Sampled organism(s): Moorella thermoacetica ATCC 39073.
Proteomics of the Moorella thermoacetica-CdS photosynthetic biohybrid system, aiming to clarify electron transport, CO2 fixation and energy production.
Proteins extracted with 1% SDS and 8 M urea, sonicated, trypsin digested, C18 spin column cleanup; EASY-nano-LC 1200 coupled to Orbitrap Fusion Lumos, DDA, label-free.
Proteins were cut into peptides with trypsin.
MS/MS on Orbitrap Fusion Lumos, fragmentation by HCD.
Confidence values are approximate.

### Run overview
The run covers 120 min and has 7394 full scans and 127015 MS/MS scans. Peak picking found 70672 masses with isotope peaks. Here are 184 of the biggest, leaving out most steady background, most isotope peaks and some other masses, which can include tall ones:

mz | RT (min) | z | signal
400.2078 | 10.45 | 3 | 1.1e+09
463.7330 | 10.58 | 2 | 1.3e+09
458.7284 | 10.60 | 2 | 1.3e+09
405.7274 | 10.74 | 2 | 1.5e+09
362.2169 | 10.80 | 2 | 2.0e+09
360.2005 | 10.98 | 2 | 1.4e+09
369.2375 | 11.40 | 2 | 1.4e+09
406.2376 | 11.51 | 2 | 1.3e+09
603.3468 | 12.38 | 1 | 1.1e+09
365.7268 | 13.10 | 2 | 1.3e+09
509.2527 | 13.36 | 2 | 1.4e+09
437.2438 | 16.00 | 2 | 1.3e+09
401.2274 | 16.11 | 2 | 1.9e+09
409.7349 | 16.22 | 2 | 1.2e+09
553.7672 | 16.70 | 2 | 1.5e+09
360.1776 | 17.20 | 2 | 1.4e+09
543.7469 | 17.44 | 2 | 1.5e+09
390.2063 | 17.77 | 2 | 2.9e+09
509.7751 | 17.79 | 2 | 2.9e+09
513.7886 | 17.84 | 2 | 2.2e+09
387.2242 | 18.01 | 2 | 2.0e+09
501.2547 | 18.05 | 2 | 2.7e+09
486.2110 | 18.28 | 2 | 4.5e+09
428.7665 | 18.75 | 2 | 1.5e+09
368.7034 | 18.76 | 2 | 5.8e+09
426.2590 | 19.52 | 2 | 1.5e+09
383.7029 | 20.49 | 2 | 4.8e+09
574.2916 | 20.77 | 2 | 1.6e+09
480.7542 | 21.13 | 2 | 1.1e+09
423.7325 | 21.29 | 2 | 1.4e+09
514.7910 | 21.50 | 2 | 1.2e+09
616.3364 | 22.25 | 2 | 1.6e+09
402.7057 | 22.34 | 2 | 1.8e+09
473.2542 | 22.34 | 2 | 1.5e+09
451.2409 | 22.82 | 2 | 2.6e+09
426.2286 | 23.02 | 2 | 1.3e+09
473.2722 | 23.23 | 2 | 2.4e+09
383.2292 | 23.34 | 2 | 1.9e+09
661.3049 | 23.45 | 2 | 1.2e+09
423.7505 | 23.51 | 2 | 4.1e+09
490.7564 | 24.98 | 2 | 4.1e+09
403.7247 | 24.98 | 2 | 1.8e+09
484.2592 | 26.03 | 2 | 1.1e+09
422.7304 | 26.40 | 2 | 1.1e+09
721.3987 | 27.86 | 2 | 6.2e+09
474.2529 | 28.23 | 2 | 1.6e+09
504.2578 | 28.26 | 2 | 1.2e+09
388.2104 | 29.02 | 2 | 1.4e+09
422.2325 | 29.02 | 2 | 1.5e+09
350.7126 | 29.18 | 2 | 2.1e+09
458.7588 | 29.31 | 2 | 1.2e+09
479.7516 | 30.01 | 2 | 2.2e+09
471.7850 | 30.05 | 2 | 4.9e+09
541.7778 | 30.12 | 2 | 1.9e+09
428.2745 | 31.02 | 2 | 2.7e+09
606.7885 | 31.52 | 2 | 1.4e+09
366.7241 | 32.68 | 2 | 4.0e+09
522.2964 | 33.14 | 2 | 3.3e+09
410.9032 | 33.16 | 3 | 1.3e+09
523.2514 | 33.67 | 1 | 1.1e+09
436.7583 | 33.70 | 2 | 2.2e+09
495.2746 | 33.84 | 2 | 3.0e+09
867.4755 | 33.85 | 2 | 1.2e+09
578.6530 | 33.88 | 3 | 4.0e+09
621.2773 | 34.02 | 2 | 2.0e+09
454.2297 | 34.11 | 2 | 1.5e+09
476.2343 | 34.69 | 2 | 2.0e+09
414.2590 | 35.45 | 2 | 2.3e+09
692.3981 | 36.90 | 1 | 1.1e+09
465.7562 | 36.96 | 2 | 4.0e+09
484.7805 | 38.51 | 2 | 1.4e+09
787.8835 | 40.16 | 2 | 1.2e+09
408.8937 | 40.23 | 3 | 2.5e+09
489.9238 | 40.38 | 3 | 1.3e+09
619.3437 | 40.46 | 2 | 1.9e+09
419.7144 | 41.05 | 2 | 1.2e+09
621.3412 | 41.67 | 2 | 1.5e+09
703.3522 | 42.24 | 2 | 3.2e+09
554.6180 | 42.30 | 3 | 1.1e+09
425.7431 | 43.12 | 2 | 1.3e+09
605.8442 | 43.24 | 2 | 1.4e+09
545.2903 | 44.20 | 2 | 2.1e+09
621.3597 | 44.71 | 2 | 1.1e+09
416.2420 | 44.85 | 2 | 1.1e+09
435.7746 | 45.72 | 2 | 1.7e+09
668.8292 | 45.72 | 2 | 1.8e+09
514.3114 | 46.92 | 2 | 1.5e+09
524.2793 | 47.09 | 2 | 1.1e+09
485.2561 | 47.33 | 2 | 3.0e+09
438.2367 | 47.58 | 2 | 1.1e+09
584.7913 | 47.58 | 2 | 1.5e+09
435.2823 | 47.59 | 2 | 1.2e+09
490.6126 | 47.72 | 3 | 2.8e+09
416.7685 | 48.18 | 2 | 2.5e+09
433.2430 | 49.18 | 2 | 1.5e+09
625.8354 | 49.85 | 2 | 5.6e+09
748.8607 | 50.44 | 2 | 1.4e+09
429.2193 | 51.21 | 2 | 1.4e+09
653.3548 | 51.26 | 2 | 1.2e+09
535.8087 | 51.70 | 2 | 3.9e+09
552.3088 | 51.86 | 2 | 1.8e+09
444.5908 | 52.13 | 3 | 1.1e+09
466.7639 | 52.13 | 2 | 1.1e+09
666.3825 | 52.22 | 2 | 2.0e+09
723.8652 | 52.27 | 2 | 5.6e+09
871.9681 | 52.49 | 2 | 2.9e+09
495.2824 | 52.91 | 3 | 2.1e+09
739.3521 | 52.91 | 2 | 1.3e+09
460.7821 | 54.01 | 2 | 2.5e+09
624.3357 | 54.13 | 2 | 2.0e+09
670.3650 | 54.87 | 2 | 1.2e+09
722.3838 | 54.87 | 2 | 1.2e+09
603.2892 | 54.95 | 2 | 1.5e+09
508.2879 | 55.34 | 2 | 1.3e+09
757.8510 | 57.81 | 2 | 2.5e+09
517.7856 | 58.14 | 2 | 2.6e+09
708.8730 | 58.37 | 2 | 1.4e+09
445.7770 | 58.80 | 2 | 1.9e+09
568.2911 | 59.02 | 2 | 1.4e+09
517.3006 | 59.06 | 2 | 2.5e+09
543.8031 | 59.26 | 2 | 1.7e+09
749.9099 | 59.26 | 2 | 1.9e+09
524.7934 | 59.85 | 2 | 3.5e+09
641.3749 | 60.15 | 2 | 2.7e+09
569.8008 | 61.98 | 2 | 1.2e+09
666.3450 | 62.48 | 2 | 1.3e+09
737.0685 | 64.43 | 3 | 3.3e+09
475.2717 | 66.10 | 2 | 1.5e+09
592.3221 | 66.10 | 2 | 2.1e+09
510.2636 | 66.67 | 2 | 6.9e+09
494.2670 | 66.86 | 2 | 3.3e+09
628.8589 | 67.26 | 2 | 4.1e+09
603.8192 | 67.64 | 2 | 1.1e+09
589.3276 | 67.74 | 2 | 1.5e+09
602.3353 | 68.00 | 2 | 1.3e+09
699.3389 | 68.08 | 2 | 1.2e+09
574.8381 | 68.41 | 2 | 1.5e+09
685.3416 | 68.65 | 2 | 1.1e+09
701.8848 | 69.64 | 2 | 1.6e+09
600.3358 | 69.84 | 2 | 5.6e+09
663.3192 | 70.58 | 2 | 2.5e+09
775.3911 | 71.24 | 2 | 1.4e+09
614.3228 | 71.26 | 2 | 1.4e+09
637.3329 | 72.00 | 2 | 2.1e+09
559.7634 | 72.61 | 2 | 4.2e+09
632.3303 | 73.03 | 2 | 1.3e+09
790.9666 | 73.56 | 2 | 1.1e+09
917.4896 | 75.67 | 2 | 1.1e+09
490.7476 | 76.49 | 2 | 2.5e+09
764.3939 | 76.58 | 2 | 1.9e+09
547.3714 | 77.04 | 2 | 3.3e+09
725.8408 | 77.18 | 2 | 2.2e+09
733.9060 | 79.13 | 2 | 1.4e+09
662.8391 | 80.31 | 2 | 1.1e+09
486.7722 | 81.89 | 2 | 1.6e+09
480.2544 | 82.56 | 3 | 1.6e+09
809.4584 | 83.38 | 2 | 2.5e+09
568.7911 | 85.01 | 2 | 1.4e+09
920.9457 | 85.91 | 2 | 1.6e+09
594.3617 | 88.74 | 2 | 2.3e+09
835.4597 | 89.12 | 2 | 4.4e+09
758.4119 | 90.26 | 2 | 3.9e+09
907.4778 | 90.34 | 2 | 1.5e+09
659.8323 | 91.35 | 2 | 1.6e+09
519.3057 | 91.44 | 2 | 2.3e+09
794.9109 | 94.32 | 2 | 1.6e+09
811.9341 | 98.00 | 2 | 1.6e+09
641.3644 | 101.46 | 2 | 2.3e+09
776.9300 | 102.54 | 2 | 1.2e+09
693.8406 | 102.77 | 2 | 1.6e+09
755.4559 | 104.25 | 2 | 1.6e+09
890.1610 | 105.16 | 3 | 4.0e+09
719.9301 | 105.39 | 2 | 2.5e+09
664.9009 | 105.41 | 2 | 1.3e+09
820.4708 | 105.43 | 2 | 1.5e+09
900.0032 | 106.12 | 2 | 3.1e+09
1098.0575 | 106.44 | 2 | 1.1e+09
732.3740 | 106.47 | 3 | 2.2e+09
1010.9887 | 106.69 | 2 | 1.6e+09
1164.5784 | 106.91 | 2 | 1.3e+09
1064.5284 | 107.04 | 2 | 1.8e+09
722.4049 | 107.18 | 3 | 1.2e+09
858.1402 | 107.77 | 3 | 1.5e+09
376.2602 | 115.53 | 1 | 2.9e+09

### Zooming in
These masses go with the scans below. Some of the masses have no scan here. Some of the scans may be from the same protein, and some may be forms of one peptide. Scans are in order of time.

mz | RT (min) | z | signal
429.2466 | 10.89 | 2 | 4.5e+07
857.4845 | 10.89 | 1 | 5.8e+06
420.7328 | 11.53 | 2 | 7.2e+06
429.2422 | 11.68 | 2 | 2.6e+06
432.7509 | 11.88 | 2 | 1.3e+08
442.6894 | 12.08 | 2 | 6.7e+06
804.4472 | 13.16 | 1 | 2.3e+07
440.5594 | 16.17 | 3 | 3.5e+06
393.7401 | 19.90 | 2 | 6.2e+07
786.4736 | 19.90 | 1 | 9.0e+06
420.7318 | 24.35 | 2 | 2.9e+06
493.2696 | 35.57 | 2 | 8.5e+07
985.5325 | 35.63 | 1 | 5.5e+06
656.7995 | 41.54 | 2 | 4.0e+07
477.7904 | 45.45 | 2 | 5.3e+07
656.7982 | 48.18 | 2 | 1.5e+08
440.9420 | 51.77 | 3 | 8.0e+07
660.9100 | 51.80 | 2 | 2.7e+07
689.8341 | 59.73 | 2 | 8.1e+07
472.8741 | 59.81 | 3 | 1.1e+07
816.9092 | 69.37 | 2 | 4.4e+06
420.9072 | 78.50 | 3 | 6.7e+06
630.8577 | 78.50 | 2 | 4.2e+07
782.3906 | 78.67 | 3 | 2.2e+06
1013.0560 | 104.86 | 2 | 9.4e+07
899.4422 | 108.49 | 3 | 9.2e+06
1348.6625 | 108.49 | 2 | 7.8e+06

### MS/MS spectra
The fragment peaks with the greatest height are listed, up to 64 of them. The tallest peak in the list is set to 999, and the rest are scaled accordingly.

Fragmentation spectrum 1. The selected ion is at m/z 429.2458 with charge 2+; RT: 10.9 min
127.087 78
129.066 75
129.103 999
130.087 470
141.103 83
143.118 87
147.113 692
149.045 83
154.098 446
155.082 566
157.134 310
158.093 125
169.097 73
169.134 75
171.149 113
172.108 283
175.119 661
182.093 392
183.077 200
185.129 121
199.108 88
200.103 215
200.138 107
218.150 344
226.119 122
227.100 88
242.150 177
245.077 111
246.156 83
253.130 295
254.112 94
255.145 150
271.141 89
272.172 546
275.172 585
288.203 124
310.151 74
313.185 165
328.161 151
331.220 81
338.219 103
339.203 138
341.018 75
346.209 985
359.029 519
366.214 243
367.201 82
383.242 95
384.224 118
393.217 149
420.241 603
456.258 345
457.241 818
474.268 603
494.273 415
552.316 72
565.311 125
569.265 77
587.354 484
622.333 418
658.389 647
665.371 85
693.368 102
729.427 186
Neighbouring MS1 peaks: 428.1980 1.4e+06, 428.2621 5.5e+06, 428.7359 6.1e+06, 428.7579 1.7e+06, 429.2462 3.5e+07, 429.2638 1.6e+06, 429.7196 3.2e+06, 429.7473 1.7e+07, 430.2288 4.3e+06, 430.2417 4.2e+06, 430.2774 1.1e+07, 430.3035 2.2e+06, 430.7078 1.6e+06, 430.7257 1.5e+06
ID: QAALQAGAK
Assignment confidence: near certain
Lower-ranked matches: none close
Ions assigned: 147.113 y_1, 218.150 y_2, 275.172 y_3, 346.209 y_4, 474.268 y_5, 587.354 y_6, 658.389 y_7, 729.427 y_8, 200.103 b_2, 271.141 b_3, 384.224 b_4, 129.103 y_1-18, 130.087 y_1-17, 200.138 y_2-18, 457.241 y_5-17, 182.093 b_2-18, 183.077 b_2-17, 253.130 b_3-18, 254.112 b_3-17, 366.214 b_4-18, 367.201 b_4-17, 494.273 b_5-18, 565.311 b_6-18, 622.333 b_7-18, 693.368 b_8-18, 172.108 a_2, 420.241 precursor-18(2+), 129.066 internal-AG, 157.134 internal-AL-28, 185.129 internal-AL, 242.150 internal-LQ, 313.185 internal-ALQ, 328.161 internal-QAGA

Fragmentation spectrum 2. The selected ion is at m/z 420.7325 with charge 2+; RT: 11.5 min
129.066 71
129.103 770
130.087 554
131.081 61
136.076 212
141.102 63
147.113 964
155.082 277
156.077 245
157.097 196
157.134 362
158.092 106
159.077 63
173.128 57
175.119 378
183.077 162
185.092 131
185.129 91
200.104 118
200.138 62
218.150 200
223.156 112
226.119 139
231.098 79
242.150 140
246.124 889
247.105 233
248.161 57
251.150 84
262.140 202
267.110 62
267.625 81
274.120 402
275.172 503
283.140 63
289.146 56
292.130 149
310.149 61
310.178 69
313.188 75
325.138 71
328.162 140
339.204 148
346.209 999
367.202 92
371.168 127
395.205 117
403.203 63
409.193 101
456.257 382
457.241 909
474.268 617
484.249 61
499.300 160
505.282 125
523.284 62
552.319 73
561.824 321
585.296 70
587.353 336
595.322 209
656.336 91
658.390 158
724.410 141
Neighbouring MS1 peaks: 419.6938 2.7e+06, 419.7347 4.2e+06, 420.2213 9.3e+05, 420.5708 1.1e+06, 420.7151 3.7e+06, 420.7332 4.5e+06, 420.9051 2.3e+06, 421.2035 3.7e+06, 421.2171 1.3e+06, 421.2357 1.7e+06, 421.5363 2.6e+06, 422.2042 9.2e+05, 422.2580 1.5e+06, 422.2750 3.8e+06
Relative to scan 1, this peptide measures about 17.03 Da lighter. Shared peaks include that scan's y_1, y_2, y_3, y_4, y_5, y_6 and y_7. Moved by the same mass: that scan's b_2 to 183.077, b_4 to 367.202.
ID: [Gln->pyro-Glu]-QAALQAGAK
Assignment confidence: near certain
Lower-ranked matches: none close
Ions assigned: 147.113 y_1, 218.150 y_2, 275.172 y_3, 346.209 y_4, 474.268 y_5, 587.353 y_6, 658.390 y_7, 183.077 b_2, 367.202 b_4, 129.103 y_1-18, 130.087 y_1-17, 200.138 y_2-18, 457.241 y_5-17, 155.082 a_2, 226.119 a_3, 339.204 a_4, 129.066 internal-AG, 157.134 internal-AL-28, 185.129 internal-AL, 200.104 internal-QA, 242.150 internal-LQ, 313.188 internal-ALQ, 328.162 internal-QAGA

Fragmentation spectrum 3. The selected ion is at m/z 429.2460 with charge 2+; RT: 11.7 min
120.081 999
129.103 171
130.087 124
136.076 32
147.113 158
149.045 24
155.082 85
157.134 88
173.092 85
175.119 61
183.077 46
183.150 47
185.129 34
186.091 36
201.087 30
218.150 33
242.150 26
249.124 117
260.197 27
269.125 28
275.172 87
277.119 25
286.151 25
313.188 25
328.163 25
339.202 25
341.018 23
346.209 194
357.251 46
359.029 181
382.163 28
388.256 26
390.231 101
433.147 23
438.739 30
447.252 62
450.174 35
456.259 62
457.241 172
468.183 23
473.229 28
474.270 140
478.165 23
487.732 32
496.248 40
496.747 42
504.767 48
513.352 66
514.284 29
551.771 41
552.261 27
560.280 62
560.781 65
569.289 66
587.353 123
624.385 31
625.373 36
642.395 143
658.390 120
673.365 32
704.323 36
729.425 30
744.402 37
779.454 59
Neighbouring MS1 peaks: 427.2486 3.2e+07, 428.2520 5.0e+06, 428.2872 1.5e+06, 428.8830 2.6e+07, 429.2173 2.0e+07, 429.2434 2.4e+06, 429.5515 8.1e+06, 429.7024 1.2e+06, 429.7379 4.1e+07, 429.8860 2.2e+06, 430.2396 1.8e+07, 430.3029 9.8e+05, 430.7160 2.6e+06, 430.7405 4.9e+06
Same precursor as scan 1. The peaks in common include that scan's y_1, y_2, y_3, y_4, y_5, y_6, y_7 and y_8.
ID: QAALQAGAK
Assignment confidence: near certain
Lower-ranked matches: none close
Ions assigned: 147.113 y_1, 218.150 y_2, 275.172 y_3, 346.209 y_4, 474.270 y_5, 587.353 y_6, 658.390 y_7, 729.425 y_8, 129.103 y_1-18, 130.087 y_1-17, 457.241 y_5-17, 183.077 b_2-17, 313.188 internal-ALQ, 328.163 internal-QAGA
Likely also present: FEDNHERPIK, 3+, precursor 428.88. Ions: 260.197 y_2, 277.119 b_2, 357.251 y_3, 513.352 y_4, 642.395 y_5, 779.454 y_6

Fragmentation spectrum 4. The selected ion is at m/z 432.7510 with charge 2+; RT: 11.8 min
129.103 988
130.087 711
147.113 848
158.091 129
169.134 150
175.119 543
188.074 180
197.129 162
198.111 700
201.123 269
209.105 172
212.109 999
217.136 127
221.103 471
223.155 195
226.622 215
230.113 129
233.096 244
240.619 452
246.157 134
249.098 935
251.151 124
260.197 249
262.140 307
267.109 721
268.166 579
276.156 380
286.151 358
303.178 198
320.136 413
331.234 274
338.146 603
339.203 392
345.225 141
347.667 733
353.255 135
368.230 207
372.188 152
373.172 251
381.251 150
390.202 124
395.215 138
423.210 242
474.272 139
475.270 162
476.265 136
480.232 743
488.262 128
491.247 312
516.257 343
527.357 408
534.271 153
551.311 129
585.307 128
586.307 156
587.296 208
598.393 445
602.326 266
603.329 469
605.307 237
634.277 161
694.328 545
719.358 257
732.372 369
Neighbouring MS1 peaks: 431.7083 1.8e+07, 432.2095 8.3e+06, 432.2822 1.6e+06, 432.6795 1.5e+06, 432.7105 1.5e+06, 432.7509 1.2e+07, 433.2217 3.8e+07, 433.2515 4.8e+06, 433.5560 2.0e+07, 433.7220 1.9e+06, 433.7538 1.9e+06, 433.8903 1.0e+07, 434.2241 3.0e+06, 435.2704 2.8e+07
ID: EHAPVAIK
Assignment confidence: near certain
Lower-ranked matches: none close
Ions assigned: 147.113 y_1, 260.197 y_2, 331.234 y_3, 527.357 y_5, 598.393 y_6, 368.230 y_7(2+), 267.109 b_2, 338.146 b_3, 534.271 b_5, 605.307 b_6, 129.103 y_1-18, 130.087 y_1-17, 249.098 b_2-18, 320.136 b_3-18, 516.257 b_5-18, 587.296 b_6-18, 268.166 internal-APV, 339.203 internal-APVA, 381.251 internal-PVAI

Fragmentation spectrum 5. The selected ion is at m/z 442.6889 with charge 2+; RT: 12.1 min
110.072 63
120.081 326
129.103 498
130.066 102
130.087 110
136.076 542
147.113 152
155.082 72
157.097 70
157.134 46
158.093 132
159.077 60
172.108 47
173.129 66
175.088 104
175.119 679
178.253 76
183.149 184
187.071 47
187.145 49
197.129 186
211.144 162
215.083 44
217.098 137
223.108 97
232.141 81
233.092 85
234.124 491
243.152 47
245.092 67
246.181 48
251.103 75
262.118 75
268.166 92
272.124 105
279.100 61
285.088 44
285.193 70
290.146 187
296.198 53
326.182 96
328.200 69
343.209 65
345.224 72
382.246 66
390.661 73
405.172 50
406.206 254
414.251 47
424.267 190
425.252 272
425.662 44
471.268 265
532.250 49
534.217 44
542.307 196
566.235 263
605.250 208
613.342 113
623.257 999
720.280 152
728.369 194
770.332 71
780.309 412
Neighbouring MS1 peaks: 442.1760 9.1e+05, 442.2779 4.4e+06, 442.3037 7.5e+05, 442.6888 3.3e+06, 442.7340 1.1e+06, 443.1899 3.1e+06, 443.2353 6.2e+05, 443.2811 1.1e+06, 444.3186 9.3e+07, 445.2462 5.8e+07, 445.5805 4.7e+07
ID: NFGC[Carbamidomethyl]GSSR
Assignment confidence: near certain
Lower-ranked matches: none close
Ions assigned: 175.119 y_1, 406.206 y_4, 566.235 y_5, 623.257 y_6, 770.332 y_7, 262.118 b_2, 158.093 y_1-17, 605.250 y_6-18, 245.092 b_2-17, 234.124 a_2, 120.081 imm F
Likely also present: GVDAAGAPAR, 2+, precursor 442.73. Ions: 157.097 b_2, 272.124 b_3, 343.209 y_3, 471.268 y_5, 542.307 y_6, 613.342 y_7, 728.369 y_8

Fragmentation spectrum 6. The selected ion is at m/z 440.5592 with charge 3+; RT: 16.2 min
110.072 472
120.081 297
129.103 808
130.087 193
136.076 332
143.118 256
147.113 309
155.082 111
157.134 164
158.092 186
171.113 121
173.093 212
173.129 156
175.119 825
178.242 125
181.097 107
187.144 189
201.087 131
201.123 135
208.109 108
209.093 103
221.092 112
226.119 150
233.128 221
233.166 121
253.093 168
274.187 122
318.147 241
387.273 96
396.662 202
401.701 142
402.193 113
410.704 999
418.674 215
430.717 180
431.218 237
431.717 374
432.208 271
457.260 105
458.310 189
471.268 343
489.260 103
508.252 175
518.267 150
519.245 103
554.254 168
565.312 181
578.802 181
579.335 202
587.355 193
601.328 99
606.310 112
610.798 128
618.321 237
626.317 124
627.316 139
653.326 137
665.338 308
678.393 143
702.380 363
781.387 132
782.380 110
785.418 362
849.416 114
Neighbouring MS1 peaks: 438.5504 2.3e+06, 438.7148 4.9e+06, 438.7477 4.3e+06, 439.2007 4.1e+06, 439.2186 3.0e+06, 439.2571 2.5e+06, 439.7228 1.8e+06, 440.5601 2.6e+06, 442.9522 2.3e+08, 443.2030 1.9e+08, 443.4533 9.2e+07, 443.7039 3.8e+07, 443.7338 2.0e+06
ID: VAGDKM[Oxidation]DEAIVR
Assignment confidence: near certain
Lower-ranked matches: none close
Ions assigned: 175.119 y_1, 274.187 y_2, 387.273 y_3, 458.310 y_4, 587.355 y_5, 702.380 y_6, 849.416 y_7, 489.260 y_8(2+), 610.798 y_11(2+), 171.113 b_2, 158.092 y_1-17, 785.418 y_7-64, 457.260 y_8-64(2+), 578.802 y_11-64(2+), 143.118 a_2

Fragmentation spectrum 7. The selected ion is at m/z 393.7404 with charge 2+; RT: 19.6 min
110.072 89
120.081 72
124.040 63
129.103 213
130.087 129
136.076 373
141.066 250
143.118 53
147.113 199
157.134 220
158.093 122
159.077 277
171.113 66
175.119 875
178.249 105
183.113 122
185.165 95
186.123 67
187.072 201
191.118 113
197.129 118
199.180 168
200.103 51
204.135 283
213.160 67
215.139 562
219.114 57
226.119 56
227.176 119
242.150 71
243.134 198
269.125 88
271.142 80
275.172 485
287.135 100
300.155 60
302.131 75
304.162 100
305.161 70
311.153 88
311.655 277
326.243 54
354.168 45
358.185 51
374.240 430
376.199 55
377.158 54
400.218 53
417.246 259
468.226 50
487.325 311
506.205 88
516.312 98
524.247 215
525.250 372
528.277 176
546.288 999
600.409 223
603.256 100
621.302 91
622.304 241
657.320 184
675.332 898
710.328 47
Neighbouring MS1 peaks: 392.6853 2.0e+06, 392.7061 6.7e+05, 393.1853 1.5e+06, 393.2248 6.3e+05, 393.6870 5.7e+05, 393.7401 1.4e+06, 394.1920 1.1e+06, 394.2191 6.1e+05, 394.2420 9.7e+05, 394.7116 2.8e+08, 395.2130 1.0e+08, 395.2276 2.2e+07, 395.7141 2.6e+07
ID: GEIIVAGK
Assignment confidence: near certain
Lower-ranked matches: none close
Ions assigned: 147.113 y_1, 204.135 y_2, 275.172 y_3, 374.240 y_4, 487.325 y_5, 600.409 y_6, 187.072 b_2, 300.155 b_3, 129.103 y_1-18, 130.087 y_1-17, 186.123 y_2-18, 159.077 a_2, 326.243 internal-IIV

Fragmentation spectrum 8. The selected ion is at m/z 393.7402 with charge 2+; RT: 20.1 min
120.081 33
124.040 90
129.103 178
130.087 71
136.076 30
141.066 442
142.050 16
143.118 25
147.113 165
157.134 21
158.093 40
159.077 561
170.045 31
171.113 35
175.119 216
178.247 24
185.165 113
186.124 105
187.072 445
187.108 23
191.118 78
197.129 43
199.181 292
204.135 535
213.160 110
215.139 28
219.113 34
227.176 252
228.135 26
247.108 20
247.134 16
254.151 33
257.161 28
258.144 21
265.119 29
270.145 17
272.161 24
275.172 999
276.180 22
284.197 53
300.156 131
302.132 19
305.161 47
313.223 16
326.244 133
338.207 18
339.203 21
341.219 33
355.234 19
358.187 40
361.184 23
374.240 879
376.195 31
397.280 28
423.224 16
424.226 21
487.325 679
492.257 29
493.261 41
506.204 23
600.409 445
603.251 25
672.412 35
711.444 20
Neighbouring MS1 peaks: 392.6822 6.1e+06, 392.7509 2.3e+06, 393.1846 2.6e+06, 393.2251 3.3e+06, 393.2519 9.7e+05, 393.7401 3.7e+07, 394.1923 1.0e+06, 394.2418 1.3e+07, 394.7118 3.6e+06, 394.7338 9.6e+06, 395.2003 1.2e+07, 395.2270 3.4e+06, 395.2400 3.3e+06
Same precursor as scan 7 and at about the same time. The peaks in common include that scan's b_2, b_3, y_1, y_2, y_3, y_4, y_5 and y_6.
ID: GEIIVAGK
Assignment confidence: near certain
Lower-ranked matches: none close
Ions assigned: 147.113 y_1, 204.135 y_2, 275.172 y_3, 374.240 y_4, 487.325 y_5, 600.409 y_6, 187.072 b_2, 300.156 b_3, 129.103 y_1-18, 130.087 y_1-17, 186.124 y_2-18, 187.108 y_2-17, 257.161 y_3-18, 258.144 y_3-17, 711.444 y_7-18, 159.077 a_2, 272.161 a_3, 143.118 internal-VA-28, 171.113 internal-VA, 185.165 internal-IV-28, 199.181 internal-II-28, 213.160 internal-IV, 227.176 internal-II, 228.135 internal-VAG, 284.197 internal-IVA, 326.244 internal-IIV, 341.219 internal-IVAG, 397.280 internal-IIVA

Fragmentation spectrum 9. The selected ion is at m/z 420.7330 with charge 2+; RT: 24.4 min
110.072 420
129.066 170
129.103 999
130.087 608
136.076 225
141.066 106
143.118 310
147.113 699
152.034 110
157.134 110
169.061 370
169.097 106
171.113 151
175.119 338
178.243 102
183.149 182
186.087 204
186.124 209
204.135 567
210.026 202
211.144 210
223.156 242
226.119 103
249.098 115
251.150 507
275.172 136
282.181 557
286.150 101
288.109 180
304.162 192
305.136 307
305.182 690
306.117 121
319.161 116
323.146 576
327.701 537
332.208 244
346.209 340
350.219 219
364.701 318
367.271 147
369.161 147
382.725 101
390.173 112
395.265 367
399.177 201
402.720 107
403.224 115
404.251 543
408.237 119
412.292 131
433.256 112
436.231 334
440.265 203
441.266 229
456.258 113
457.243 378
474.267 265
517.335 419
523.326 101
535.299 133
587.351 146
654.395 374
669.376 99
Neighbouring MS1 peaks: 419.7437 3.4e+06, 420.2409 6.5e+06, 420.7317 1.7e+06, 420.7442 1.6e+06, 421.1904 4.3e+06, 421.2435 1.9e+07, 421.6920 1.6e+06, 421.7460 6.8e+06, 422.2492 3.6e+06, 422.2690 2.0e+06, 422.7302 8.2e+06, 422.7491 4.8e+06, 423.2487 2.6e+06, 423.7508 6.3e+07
The same precursor as scan 2, but 13 min later. The peaks in common include that scan's y_1, y_3, y_4, y_5 and y_6.
ID: [Gln->pyro-Glu]-QAALQAGAK
Assignment confidence: near certain
Lower-ranked matches: none close
Ions assigned: 147.113 y_1, 275.172 y_3, 346.209 y_4, 474.267 y_5, 587.351 y_6, 129.103 y_1-18, 130.087 y_1-17, 457.243 y_5-17, 226.119 a_3

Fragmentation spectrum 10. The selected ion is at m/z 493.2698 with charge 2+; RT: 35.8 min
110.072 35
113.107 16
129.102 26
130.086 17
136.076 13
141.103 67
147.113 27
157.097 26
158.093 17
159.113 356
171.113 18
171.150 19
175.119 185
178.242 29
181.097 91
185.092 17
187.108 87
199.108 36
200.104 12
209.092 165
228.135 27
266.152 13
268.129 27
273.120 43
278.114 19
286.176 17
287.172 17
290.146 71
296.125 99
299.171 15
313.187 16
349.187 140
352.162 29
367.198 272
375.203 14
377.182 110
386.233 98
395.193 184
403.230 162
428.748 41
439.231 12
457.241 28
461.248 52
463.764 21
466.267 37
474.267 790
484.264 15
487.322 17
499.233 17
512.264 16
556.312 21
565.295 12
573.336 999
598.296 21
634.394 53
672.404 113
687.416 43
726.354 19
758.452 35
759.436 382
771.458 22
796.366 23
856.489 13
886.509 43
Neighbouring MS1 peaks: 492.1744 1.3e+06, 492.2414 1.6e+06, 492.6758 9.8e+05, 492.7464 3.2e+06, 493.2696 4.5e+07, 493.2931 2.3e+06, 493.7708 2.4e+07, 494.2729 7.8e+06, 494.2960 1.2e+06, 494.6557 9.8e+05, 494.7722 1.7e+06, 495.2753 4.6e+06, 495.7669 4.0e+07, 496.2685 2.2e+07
ID: EPSVVALDR
Assignment confidence: near certain
Lower-ranked matches: none close
Ions assigned: 175.119 y_1, 290.146 y_2, 403.230 y_3, 474.267 y_4, 573.336 y_5, 287.172 y_5(2+), 672.404 y_6, 759.436 y_7, 856.489 y_8, 428.748 y_8(2+), 158.093 y_1-17, 273.120 y_2-17, 457.241 y_4-17, 556.312 y_5-17, 209.092 b_2-18, 296.125 b_3-18, 395.193 b_4-18, 565.295 b_6-18, 199.108 a_2, 484.264 precursor-18(2+), 159.113 internal-SV-28, 171.113 internal-VA, 185.092 internal-PS, 187.108 internal-SV, 286.176 internal-SVV
Likely also present: VGAALLTAGGR, 2+, precursor 493.29. Ions: 157.097 b_2, 228.135 b_3, 299.171 b_4, 461.248 y_5, 687.416 y_7, 758.452 y_8, 886.509 y_10

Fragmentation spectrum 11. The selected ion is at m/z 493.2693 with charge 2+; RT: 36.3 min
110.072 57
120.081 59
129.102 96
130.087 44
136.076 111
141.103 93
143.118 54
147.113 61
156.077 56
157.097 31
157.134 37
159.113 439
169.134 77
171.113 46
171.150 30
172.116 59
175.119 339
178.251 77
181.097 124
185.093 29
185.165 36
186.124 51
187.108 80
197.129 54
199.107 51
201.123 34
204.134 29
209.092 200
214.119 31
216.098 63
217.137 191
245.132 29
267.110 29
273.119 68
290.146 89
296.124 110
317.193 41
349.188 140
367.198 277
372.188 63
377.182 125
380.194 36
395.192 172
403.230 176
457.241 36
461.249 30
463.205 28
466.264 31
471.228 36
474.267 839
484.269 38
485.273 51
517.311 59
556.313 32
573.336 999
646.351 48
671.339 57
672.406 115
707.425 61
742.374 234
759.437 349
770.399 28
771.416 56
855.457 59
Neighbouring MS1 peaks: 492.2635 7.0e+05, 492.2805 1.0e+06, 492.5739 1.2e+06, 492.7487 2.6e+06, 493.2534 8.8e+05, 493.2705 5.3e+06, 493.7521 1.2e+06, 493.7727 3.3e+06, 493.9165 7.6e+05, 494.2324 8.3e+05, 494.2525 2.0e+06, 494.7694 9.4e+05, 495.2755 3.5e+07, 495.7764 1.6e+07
The same precursor as scan 10. Shared peaks include that scan's y_1, y_2, y_3, y_4, y_5, y_6 and y_7.
ID: EPSVVALDR
Assignment confidence: near certain
Lower-ranked matches: none close
Ions assigned: 175.119 y_1, 290.146 y_2, 403.230 y_3, 474.267 y_4, 573.336 y_5, 672.406 y_6, 759.437 y_7, 273.119 y_2-17, 457.241 y_4-17, 556.313 y_5-17, 209.092 b_2-18, 296.124 b_3-18, 395.192 b_4-18, 199.107 a_2, 484.269 precursor-18(2+), 143.118 internal-VA-28, 157.097 internal-PS-28, 159.113 internal-SV-28, 171.113 internal-VA, 185.093 internal-PS, 187.108 internal-SV

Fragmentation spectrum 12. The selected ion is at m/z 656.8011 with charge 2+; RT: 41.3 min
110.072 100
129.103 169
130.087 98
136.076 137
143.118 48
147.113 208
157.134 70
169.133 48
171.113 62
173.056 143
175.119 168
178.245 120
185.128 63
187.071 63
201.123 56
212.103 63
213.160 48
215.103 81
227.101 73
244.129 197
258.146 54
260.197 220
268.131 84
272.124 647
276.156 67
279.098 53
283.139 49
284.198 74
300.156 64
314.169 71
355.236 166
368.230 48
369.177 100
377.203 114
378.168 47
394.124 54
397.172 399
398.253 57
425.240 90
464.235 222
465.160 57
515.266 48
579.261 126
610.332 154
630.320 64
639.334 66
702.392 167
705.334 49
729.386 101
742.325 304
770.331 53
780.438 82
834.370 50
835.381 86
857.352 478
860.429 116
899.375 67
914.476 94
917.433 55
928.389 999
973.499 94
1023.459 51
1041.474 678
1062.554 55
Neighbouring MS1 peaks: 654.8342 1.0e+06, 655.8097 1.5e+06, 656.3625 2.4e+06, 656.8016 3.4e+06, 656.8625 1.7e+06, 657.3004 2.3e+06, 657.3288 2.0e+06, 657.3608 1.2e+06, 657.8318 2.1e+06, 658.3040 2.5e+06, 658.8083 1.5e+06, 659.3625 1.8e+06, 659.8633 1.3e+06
ID: DGVIADYDSTEK
Assignment confidence: near certain
Lower-ranked matches: none close
Ions assigned: 147.113 y_1, 276.156 y_2, 377.203 y_3, 464.235 y_4, 579.261 y_5, 742.325 y_6, 857.352 y_7, 928.389 y_8, 1041.474 y_9, 173.056 b_2, 272.124 b_3, 129.103 y_1-18, 130.087 y_1-17, 258.146 y_2-18, 1023.459 y_9-18, 244.129 a_3, 157.134 internal-IA-28, 185.128 internal-IA, 187.071 internal-AD, 213.160 internal-VI, 279.098 internal-DY, 284.198 internal-VIA, 300.156 internal-IAD, 394.124 internal-DYD, 465.160 internal-ADYD, 136.076 imm Y

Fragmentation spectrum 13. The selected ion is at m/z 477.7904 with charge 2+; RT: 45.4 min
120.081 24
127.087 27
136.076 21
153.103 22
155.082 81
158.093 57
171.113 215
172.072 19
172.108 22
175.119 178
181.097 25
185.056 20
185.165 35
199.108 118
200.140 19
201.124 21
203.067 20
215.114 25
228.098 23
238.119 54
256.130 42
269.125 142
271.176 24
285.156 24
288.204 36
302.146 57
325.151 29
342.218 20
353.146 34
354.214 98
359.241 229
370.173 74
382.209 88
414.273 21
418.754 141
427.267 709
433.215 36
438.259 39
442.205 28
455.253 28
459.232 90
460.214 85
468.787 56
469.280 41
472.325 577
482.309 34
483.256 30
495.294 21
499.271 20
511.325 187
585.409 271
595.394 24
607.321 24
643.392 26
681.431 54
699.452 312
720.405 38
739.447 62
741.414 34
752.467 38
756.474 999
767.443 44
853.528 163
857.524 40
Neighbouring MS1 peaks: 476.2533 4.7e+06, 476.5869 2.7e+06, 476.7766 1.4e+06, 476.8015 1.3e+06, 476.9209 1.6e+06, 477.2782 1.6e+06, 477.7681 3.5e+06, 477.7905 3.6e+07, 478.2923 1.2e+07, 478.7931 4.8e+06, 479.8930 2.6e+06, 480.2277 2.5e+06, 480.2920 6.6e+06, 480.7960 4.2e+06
ID: TPGNIIALR
Assignment confidence: near certain
Lower-ranked matches: none close
Ions assigned: 175.119 y_1, 288.204 y_2, 359.241 y_3, 472.325 y_4, 585.409 y_5, 699.452 y_6, 756.474 y_7, 853.528 y_8, 427.267 y_8(2+), 199.108 b_2, 256.130 b_3, 370.173 b_4, 483.256 b_5, 158.093 y_1-17, 271.176 y_2-17, 342.218 y_3-17, 739.447 y_7-17, 418.754 y_8-17(2+), 181.097 b_2-18, 238.119 b_3-18, 353.146 b_4-17, 171.113 a_2, 468.787 precursor-18(2+), 469.280 precursor-17(2+), 127.087 internal-PG-28, 155.082 internal-PG, 172.072 internal-GN, 269.125 internal-PGN, 285.156 internal-GNI, 382.209 internal-PGNI, 495.294 internal-PGNII

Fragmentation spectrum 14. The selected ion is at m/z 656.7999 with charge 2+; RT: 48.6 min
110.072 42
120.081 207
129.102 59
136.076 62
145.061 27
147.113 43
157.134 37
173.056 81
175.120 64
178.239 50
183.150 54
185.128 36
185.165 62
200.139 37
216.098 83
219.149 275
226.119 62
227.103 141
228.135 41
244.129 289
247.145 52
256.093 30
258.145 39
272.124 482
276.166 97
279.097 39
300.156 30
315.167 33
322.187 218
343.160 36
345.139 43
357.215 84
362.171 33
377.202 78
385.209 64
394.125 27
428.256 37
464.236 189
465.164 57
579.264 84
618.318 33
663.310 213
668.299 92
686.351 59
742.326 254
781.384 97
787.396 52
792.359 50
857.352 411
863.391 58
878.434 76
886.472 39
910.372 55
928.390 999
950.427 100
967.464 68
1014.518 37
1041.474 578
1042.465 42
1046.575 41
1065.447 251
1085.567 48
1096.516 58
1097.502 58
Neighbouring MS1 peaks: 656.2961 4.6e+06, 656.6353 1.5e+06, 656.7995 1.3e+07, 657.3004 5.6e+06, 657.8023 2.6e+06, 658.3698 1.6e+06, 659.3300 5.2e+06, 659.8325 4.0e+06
Same precursor as scan 12, but 7 min later. Shared peaks include that scan's y_1, y_3, y_4, y_5, y_6, y_7, y_8 and y_9.
ID: DGVIADYDSTEK
Assignment confidence: near certain
Lower-ranked matches: none close
Ions assigned: 147.113 y_1, 377.202 y_3, 464.236 y_4, 579.264 y_5, 742.326 y_6, 857.352 y_7, 928.390 y_8, 1041.474 y_9, 173.056 b_2, 272.124 b_3, 385.209 b_4, 129.102 y_1-18, 258.145 y_2-18, 910.372 y_8-18, 145.061 a_2, 244.129 a_3, 357.215 a_4, 157.134 internal-IA-28, 185.128 internal-IA, 279.097 internal-DY, 300.156 internal-IAD, 394.125 internal-DYD, 465.164 internal-ADYD, 136.076 imm Y
Likely also present: FVDSAEPEDFR, 2+, precursor 656.30. Ions: 175.120 y_1, 247.145 b_2, 322.187 y_2, 362.171 b_3, 663.310 y_5, 863.391 y_7, 950.427 y_8, 1065.447 y_9

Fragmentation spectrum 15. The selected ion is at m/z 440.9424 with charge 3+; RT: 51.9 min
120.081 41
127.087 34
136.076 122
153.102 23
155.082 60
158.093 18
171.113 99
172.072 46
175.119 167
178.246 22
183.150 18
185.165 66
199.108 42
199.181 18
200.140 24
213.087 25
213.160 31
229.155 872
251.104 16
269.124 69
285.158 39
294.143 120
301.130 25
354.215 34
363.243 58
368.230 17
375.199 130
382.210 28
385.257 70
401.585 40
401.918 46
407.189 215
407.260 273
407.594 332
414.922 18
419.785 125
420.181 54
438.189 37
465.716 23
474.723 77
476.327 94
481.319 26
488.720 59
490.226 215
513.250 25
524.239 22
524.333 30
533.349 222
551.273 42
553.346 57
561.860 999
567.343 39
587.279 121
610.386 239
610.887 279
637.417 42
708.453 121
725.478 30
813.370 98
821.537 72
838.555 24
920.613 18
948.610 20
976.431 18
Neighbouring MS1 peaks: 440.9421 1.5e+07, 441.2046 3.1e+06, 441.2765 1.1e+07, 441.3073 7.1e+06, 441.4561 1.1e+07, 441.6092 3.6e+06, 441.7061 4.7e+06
Against scan 13, the neutral mass is about 366.24 Da heavier. Shared peaks include that scan's b_2 and y_1. Shifted by that mass, divided by the ion's charge: scan 13's y_3 to 725.478 (y_6 here), y_4 to 838.555 (y_7 here), y_8(2+) to 610.386 (y_11(2+) here).
ID: TPGNIIALRPLR
Assignment confidence: near certain
Lower-ranked matches: none close
Ions assigned: 175.119 y_1, 385.257 y_3, 725.478 y_6, 363.243 y_6(2+), 838.555 y_7, 419.785 y_7(2+), 476.327 y_8(2+), 533.349 y_9(2+), 561.860 y_10(2+), 610.386 y_11(2+), 407.260 y_11(3+), 199.108 b_2, 158.093 y_1-17, 368.230 y_3-17, 524.333 y_4-17, 637.417 y_5-17, 708.453 y_6-17, 821.537 y_7-17, 553.346 y_10-17(2+), 171.113 a_2, 269.124 internal-PGN, 285.158 internal-GNI, 382.210 internal-PGNI, 407.594 y_11(3+) isotope, 610.887 y_11(2+) isotope

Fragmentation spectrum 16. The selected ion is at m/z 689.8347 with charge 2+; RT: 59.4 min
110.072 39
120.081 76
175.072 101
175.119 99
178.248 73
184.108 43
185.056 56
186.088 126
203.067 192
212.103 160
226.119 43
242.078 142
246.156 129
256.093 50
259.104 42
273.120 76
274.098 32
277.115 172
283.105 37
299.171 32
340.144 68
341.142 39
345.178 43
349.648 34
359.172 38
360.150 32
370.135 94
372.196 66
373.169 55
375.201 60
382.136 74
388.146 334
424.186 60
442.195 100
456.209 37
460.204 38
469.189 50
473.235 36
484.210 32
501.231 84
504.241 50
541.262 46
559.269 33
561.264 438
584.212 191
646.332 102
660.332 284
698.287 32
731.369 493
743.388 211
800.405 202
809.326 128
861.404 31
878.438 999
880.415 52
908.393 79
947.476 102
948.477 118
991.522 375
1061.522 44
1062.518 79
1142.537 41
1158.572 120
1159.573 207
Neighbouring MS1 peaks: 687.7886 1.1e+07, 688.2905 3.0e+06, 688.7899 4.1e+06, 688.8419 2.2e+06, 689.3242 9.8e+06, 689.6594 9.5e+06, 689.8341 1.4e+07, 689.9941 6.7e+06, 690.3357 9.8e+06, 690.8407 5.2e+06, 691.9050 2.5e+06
ID: DSGQIFAVGEEAR
Assignment confidence: near certain
Lower-ranked matches: none close
Ions assigned: 175.119 y_1, 246.156 y_2, 375.201 y_3, 504.241 y_4, 561.264 y_5, 660.332 y_6, 731.369 y_7, 878.438 y_8, 991.522 y_9, 203.067 b_2, 388.146 b_4, 501.231 b_5, 861.404 y_8-17, 1159.573 y_11-17, 185.056 b_2-18, 242.078 b_3-18, 370.135 b_4-18, 484.210 b_5-17, 175.072 a_2, 360.150 a_4, 473.235 a_5, 186.088 internal-GQ, 273.120 internal-SGQ, 299.171 internal-GQI, 120.081 imm F
Likely also present: AMHEDPQVPNFGPPGYGPR, 3+, precursor 689.32. Ions: 340.144 b_3, 469.189 b_4, 584.212 b_5, 646.332 y_6, 743.388 y_7, 800.405 y_8, 809.326 b_7, 908.393 b_8, 947.476 y_9, 1061.522 y_10, 1158.572 y_11

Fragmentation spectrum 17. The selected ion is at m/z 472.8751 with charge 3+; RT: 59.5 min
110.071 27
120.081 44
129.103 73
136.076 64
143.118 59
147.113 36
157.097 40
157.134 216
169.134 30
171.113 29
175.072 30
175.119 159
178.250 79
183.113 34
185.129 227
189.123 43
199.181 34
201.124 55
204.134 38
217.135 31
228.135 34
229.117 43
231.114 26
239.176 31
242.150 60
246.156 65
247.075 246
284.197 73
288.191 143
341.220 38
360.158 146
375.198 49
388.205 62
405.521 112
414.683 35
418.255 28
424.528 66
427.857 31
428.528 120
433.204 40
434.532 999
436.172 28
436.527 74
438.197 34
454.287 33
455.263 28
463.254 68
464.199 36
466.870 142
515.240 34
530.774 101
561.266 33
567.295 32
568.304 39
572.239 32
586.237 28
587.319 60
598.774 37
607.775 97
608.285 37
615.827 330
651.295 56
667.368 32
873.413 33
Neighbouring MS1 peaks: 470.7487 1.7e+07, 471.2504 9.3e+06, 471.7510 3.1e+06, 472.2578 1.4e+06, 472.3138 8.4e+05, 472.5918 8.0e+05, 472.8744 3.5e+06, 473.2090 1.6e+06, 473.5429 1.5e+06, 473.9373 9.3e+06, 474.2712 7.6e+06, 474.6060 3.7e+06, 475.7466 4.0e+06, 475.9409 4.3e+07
ID: DSGQIFAVGEEAR, carrying a calcium ion in place of two protons (+37.947 Da) at an undetermined site
Assignment confidence: toss-up
Lower-ranked matches: none close
Ions assigned: 175.119 y_1, 246.156 y_2, 375.198 y_3, 515.240 y_9(2+), 607.775 y_11(2+), 405.521 y_11(3+), 651.295 y_12(2+), 434.532 y_12(3+), 598.774 y_11-18(2+), 175.072 a_2, 466.870 precursor-18(3+), 120.081 imm F

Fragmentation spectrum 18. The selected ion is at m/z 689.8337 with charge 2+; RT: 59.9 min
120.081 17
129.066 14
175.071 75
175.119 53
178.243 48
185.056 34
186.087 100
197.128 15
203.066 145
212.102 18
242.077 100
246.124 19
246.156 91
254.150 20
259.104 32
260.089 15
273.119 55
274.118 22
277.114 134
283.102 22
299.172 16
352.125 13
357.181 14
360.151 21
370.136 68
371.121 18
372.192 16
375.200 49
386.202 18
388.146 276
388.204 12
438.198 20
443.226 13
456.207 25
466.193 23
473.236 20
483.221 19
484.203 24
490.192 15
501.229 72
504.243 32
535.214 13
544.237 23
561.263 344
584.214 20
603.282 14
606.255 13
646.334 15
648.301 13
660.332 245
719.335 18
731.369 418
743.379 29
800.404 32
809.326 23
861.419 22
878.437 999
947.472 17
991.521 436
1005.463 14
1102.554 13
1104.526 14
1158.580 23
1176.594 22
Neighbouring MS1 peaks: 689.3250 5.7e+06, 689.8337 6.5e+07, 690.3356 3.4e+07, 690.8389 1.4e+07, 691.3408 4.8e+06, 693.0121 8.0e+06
The same precursor as scan 16 and at about the same time. The peaks in common include scan 16's y_2, y_3, y_4, y_5, y_6, y_7, y_8 and y_9.
ID: DSGQIFAVGEEAR
Assignment confidence: near certain
Lower-ranked matches: none close
Ions assigned: 175.119 y_1, 246.156 y_2, 375.200 y_3, 504.243 y_4, 561.263 y_5, 660.332 y_6, 731.369 y_7, 878.437 y_8, 991.521 y_9, 1176.594 y_11, 203.066 b_2, 260.089 b_3, 388.146 b_4, 501.229 b_5, 648.301 b_6, 719.335 b_7, 544.237 y_5-17, 357.181 y_7-18(2+), 861.419 y_8-17, 1102.554 y_10-17, 185.056 b_2-18, 242.077 b_3-18, 370.136 b_4-18, 371.121 b_4-17, 483.221 b_5-18, 484.203 b_5-17, 175.071 a_2, 360.151 a_4, 473.236 a_5, 186.087 internal-GQ, 273.119 internal-SGQ, 299.172 internal-GQI, 386.202 internal-SGQI, 120.081 imm F
Likely also present: AMHEDPQVPNFGPPGYGPR, 3+, precursor 689.32. Ions: 584.214 b_5, 646.334 y_6, 743.379 y_7, 800.404 y_8, 809.326 b_7, 947.472 y_9

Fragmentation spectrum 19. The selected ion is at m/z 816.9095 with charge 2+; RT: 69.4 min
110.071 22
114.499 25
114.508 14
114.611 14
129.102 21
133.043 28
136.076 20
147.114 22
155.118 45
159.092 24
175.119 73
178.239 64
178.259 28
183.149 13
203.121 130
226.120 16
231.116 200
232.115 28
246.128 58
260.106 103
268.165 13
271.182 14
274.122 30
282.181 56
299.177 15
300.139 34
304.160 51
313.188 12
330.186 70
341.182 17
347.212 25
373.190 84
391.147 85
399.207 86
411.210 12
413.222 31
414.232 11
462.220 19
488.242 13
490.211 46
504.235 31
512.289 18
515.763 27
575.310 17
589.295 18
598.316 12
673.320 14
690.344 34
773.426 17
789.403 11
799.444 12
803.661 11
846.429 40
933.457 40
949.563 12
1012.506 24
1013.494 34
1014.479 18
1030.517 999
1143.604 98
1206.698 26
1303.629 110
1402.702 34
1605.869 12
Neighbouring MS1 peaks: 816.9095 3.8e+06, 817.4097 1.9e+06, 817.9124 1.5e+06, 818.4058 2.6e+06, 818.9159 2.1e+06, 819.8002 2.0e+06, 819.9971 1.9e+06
ID: VMVC[Carbamidomethyl]IPSGVTGVEER
Assignment confidence: near certain
Lower-ranked matches: none close
Ions assigned: 175.119 y_1, 304.160 y_2, 589.295 y_5, 690.344 y_6, 789.403 y_7, 846.429 y_8, 933.457 y_9, 1030.517 y_10, 515.763 y_10(2+), 1143.604 y_11, 1303.629 y_12, 1402.702 y_13, 231.116 b_2, 330.186 b_3, 490.211 b_4, 673.320 y_6-17, 1012.506 y_10-18, 1013.494 y_10-17, 203.121 a_2, 462.220 a_4, 246.128 internal-C[Carbamidomethyl]I-28, 260.106 internal-VC[Carbamidomethyl], 274.122 internal-C[Carbamidomethyl]I, 341.182 internal-PSGV, 373.190 internal-VC[Carbamidomethyl]I, 391.147 internal-MVC[Carbamidomethyl], 504.235 internal-MVC[Carbamidomethyl]I, 133.043 imm C(cam)

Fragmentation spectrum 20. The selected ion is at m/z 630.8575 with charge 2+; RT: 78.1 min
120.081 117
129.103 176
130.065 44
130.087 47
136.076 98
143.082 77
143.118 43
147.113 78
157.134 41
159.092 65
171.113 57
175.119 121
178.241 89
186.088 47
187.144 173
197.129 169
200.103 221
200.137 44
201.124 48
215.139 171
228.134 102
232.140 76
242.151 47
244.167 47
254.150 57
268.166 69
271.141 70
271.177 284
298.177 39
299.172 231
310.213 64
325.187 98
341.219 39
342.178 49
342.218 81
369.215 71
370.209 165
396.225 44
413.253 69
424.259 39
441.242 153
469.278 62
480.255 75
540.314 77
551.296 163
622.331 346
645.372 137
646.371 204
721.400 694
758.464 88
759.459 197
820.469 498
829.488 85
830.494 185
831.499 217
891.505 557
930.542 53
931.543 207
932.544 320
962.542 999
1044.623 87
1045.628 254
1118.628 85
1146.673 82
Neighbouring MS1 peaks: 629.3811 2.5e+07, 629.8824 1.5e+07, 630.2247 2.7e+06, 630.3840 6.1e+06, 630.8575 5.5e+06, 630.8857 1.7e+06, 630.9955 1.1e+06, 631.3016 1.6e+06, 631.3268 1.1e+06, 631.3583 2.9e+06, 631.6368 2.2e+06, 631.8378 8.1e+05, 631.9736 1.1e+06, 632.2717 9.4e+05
ID: AAGVAAVVAASFAR
Assignment confidence: near certain
Lower-ranked matches: none close
Ions assigned: 175.119 y_1, 480.255 y_4, 551.296 y_5, 622.331 y_6, 721.400 y_7, 820.469 y_8, 891.505 y_9, 962.542 y_10, 1118.628 y_12, 143.082 b_2, 200.103 b_3, 299.172 b_4, 370.209 b_5, 441.242 b_6, 540.314 b_7, 271.177 a_4, 413.253 a_6, 143.118 internal-VA-28, 171.113 internal-VA, 228.134 internal-AGV, 242.151 internal-VAA, 341.219 internal-VAAV, 120.081 imm F

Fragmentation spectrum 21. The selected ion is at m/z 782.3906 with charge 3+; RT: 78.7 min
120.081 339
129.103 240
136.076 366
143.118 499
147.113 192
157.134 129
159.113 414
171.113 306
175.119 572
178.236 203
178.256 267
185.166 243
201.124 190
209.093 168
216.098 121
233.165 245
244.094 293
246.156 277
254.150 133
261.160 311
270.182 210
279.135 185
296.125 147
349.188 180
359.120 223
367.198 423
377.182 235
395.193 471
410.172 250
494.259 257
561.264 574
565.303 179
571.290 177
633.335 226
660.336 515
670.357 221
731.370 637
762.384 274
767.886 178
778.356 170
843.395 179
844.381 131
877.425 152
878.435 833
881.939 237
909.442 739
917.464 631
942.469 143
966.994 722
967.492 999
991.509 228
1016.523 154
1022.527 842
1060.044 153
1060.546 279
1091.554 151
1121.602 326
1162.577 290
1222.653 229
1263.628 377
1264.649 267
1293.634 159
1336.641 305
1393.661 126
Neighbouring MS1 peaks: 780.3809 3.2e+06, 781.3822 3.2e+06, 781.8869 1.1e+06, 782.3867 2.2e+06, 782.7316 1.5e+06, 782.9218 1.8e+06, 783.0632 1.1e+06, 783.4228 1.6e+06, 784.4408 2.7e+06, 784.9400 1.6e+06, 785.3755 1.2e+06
Relative to scan 16, this peptide measures about 966.50 Da heavier. Shared peaks include scan 16's y_1, y_2, y_5, y_6, y_7 and y_8.
ID: EPSVVALDRDSGQIFAVGEEAR
Assignment confidence: very likely
Lower-ranked matches: none close
Ions assigned: 175.119 y_1, 246.156 y_2, 561.264 y_5, 660.336 y_6, 731.370 y_7, 878.435 y_8, 1263.628 y_12, 767.886 y_14(2+), 881.939 y_16(2+), 917.464 y_17(2+), 966.994 y_18(2+), 1016.523 y_19(2+), 1060.044 y_20(2+), 209.093 b_2-18, 296.125 b_3-18, 395.193 b_4-18, 494.259 b_5-18, 565.303 b_6-18, 1336.641 b_13-18, 270.182 internal-VVA, 120.081 imm F, 967.492 y_18(2+) isotope, 1060.546 y_20(2+) isotope
Likely also present: GITATVIFESSAVNR, 2+, precursor 782.92. Ions: 171.113 b_2, 633.335 y_6, 909.442 y_8, 1022.527 y_9, 1121.602 y_10

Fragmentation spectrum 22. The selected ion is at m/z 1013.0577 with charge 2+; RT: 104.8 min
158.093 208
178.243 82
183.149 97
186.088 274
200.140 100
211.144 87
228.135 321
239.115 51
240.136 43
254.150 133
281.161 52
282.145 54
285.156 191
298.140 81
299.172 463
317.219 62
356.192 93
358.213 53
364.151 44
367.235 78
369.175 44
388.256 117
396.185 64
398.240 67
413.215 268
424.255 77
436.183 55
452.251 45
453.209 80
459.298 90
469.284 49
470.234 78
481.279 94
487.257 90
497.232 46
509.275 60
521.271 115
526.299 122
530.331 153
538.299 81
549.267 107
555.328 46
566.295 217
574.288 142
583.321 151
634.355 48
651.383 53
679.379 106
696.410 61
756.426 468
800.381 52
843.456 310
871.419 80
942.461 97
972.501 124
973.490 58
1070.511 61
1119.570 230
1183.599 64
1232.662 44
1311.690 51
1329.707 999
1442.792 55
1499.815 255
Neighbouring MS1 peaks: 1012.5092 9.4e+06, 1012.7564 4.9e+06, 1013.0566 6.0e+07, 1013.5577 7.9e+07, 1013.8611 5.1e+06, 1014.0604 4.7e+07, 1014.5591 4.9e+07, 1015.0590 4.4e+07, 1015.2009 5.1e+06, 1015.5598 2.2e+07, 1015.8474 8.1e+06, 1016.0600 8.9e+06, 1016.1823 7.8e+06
ID: NAINIGLPIFESPEAAAGIK
Assignment confidence: near certain
Lower-ranked matches: none close
Ions assigned: 317.219 y_3, 388.256 y_4, 459.298 y_5, 530.331 y_6, 756.426 y_8, 843.456 y_9, 972.501 y_10, 1119.570 y_11, 1232.662 y_12, 1329.707 y_13, 1442.792 y_14, 1499.815 y_15, 186.088 b_2, 299.172 b_3, 413.215 b_4, 526.299 b_5, 583.321 b_6, 696.410 b_7, 1311.690 y_13-18, 281.161 b_3-18, 282.145 b_3-17, 396.185 b_4-17, 509.275 b_5-17, 566.295 b_6-17, 679.379 b_7-17, 158.093 a_2, 555.328 a_6, 183.149 internal-LP-28, 200.140 internal-IN-28, 211.144 internal-LP, 228.135 internal-IN, 285.156 internal-NIG, 298.140 internal-PEA, 358.213 internal-PIF, 364.151 internal-FES, 369.175 internal-PEAA, 398.240 internal-INIG, 487.257 internal-PIFE, 574.288 internal-PIFES

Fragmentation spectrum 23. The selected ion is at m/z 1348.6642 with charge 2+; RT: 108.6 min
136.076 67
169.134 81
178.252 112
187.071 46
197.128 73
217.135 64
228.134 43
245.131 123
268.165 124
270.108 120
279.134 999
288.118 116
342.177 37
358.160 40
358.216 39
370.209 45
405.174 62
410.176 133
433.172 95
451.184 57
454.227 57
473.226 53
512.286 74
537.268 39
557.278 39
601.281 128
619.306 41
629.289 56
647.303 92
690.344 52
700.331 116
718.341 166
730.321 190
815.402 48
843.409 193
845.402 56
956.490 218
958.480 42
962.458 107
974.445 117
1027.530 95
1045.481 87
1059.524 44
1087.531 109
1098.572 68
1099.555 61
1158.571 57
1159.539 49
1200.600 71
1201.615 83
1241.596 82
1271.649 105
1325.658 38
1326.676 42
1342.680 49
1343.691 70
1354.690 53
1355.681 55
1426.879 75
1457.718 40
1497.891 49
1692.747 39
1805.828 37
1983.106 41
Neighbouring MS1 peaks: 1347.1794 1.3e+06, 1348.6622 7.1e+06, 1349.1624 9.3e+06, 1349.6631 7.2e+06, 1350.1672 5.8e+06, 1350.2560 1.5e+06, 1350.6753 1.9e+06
ID: GETYPVAPFPPFMQELIAAGGLMPY
Assignment confidence: very likely
Lower-ranked matches: none close
Ions assigned: 279.134 y_2, 410.176 y_3, 187.071 b_2, 288.118 b_3, 451.184 b_4, 647.303 b_6, 718.341 b_7, 815.402 b_8, 962.458 b_9, 1059.524 b_10, 270.108 b_3-18, 433.172 b_4-18, 629.289 b_6-18, 700.331 b_7-18, 619.306 a_6, 690.344 a_7, 228.134 internal-GGL, 268.165 internal-PVA, 512.286 internal-PVAPF, 601.281 internal-PPFMQ, 730.321 internal-PPFMQE, 136.076 imm Y

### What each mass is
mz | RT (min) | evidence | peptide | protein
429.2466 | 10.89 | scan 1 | QAALQAGAK | mreB
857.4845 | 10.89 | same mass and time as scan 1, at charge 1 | QAALQAGAK | mreB
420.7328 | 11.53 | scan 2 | [Gln->pyro-Glu]-QAALQAGAK | mreB
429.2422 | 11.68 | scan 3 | QAALQAGAK | mreB
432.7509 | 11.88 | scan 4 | EHAPVAIK | leuD
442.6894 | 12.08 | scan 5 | NFGC[Carbamidomethyl]GSSR | leuD
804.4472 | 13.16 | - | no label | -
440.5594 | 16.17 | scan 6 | VAGDKM[Oxidation]DEAIVR | mreB
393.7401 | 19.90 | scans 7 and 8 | GEIIVAGK | leuD
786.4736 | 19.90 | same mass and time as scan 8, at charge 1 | GEIIVAGK | leuD
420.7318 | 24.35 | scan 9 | [Gln->pyro-Glu]-QAALQAGAK | mreB
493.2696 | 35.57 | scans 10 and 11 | EPSVVALDR | mreB
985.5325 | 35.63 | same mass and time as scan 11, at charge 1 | EPSVVALDR | mreB
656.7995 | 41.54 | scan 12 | DGVIADYDSTEK | mreB
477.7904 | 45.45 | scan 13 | TPGNIIALR | mreB
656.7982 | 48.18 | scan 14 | DGVIADYDSTEK | mreB
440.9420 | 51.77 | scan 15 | TPGNIIALRPLR | mreB
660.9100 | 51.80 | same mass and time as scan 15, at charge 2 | TPGNIIALRPLR | mreB
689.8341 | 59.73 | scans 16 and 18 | DSGQIFAVGEEAR | mreB
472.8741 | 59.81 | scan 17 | DSGQIFAVGEEAR + a calcium ion in place of two protons (+37.947 Da) (site open) (only a guess) | mreB, if the peptide is right
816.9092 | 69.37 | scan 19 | VMVC[Carbamidomethyl]IPSGVTGVEER | mreB
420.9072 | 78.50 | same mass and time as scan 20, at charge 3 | AAGVAAVVAASFAR | leuD
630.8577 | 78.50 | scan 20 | AAGVAAVVAASFAR | leuD
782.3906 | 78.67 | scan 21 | EPSVVALDRDSGQIFAVGEEAR | mreB
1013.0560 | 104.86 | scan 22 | NAINIGLPIFESPEAAAGIK | leuD
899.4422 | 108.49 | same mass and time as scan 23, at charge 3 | GETYPVAPFPPFMQELIAAGGLMPY | leuD
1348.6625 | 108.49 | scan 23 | GETYPVAPFPPFMQELIAAGGLMPY | leuD

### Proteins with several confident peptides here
- Scans 1, 2, 3, 6, 9, 10, 11, 12, 13, 14, 15, 16, 18, 19 and 21: 9 peptides of Cell shape-determining protein MreB (mreB, Q2RFY6). These scans cover residues 30-51, 57-80, 100-114, 118-126 and 179-190 of its 345 residues. Scan 17 may belong here too.
- Scans 4, 5, 7, 8, 20, 22 and 23: 6 peptides of 3-isopropylmalate dehydratase small subunit (leuD, Q2RG99). These scans cover residues 52-89, 94-113 and 133-157 of its 166 residues.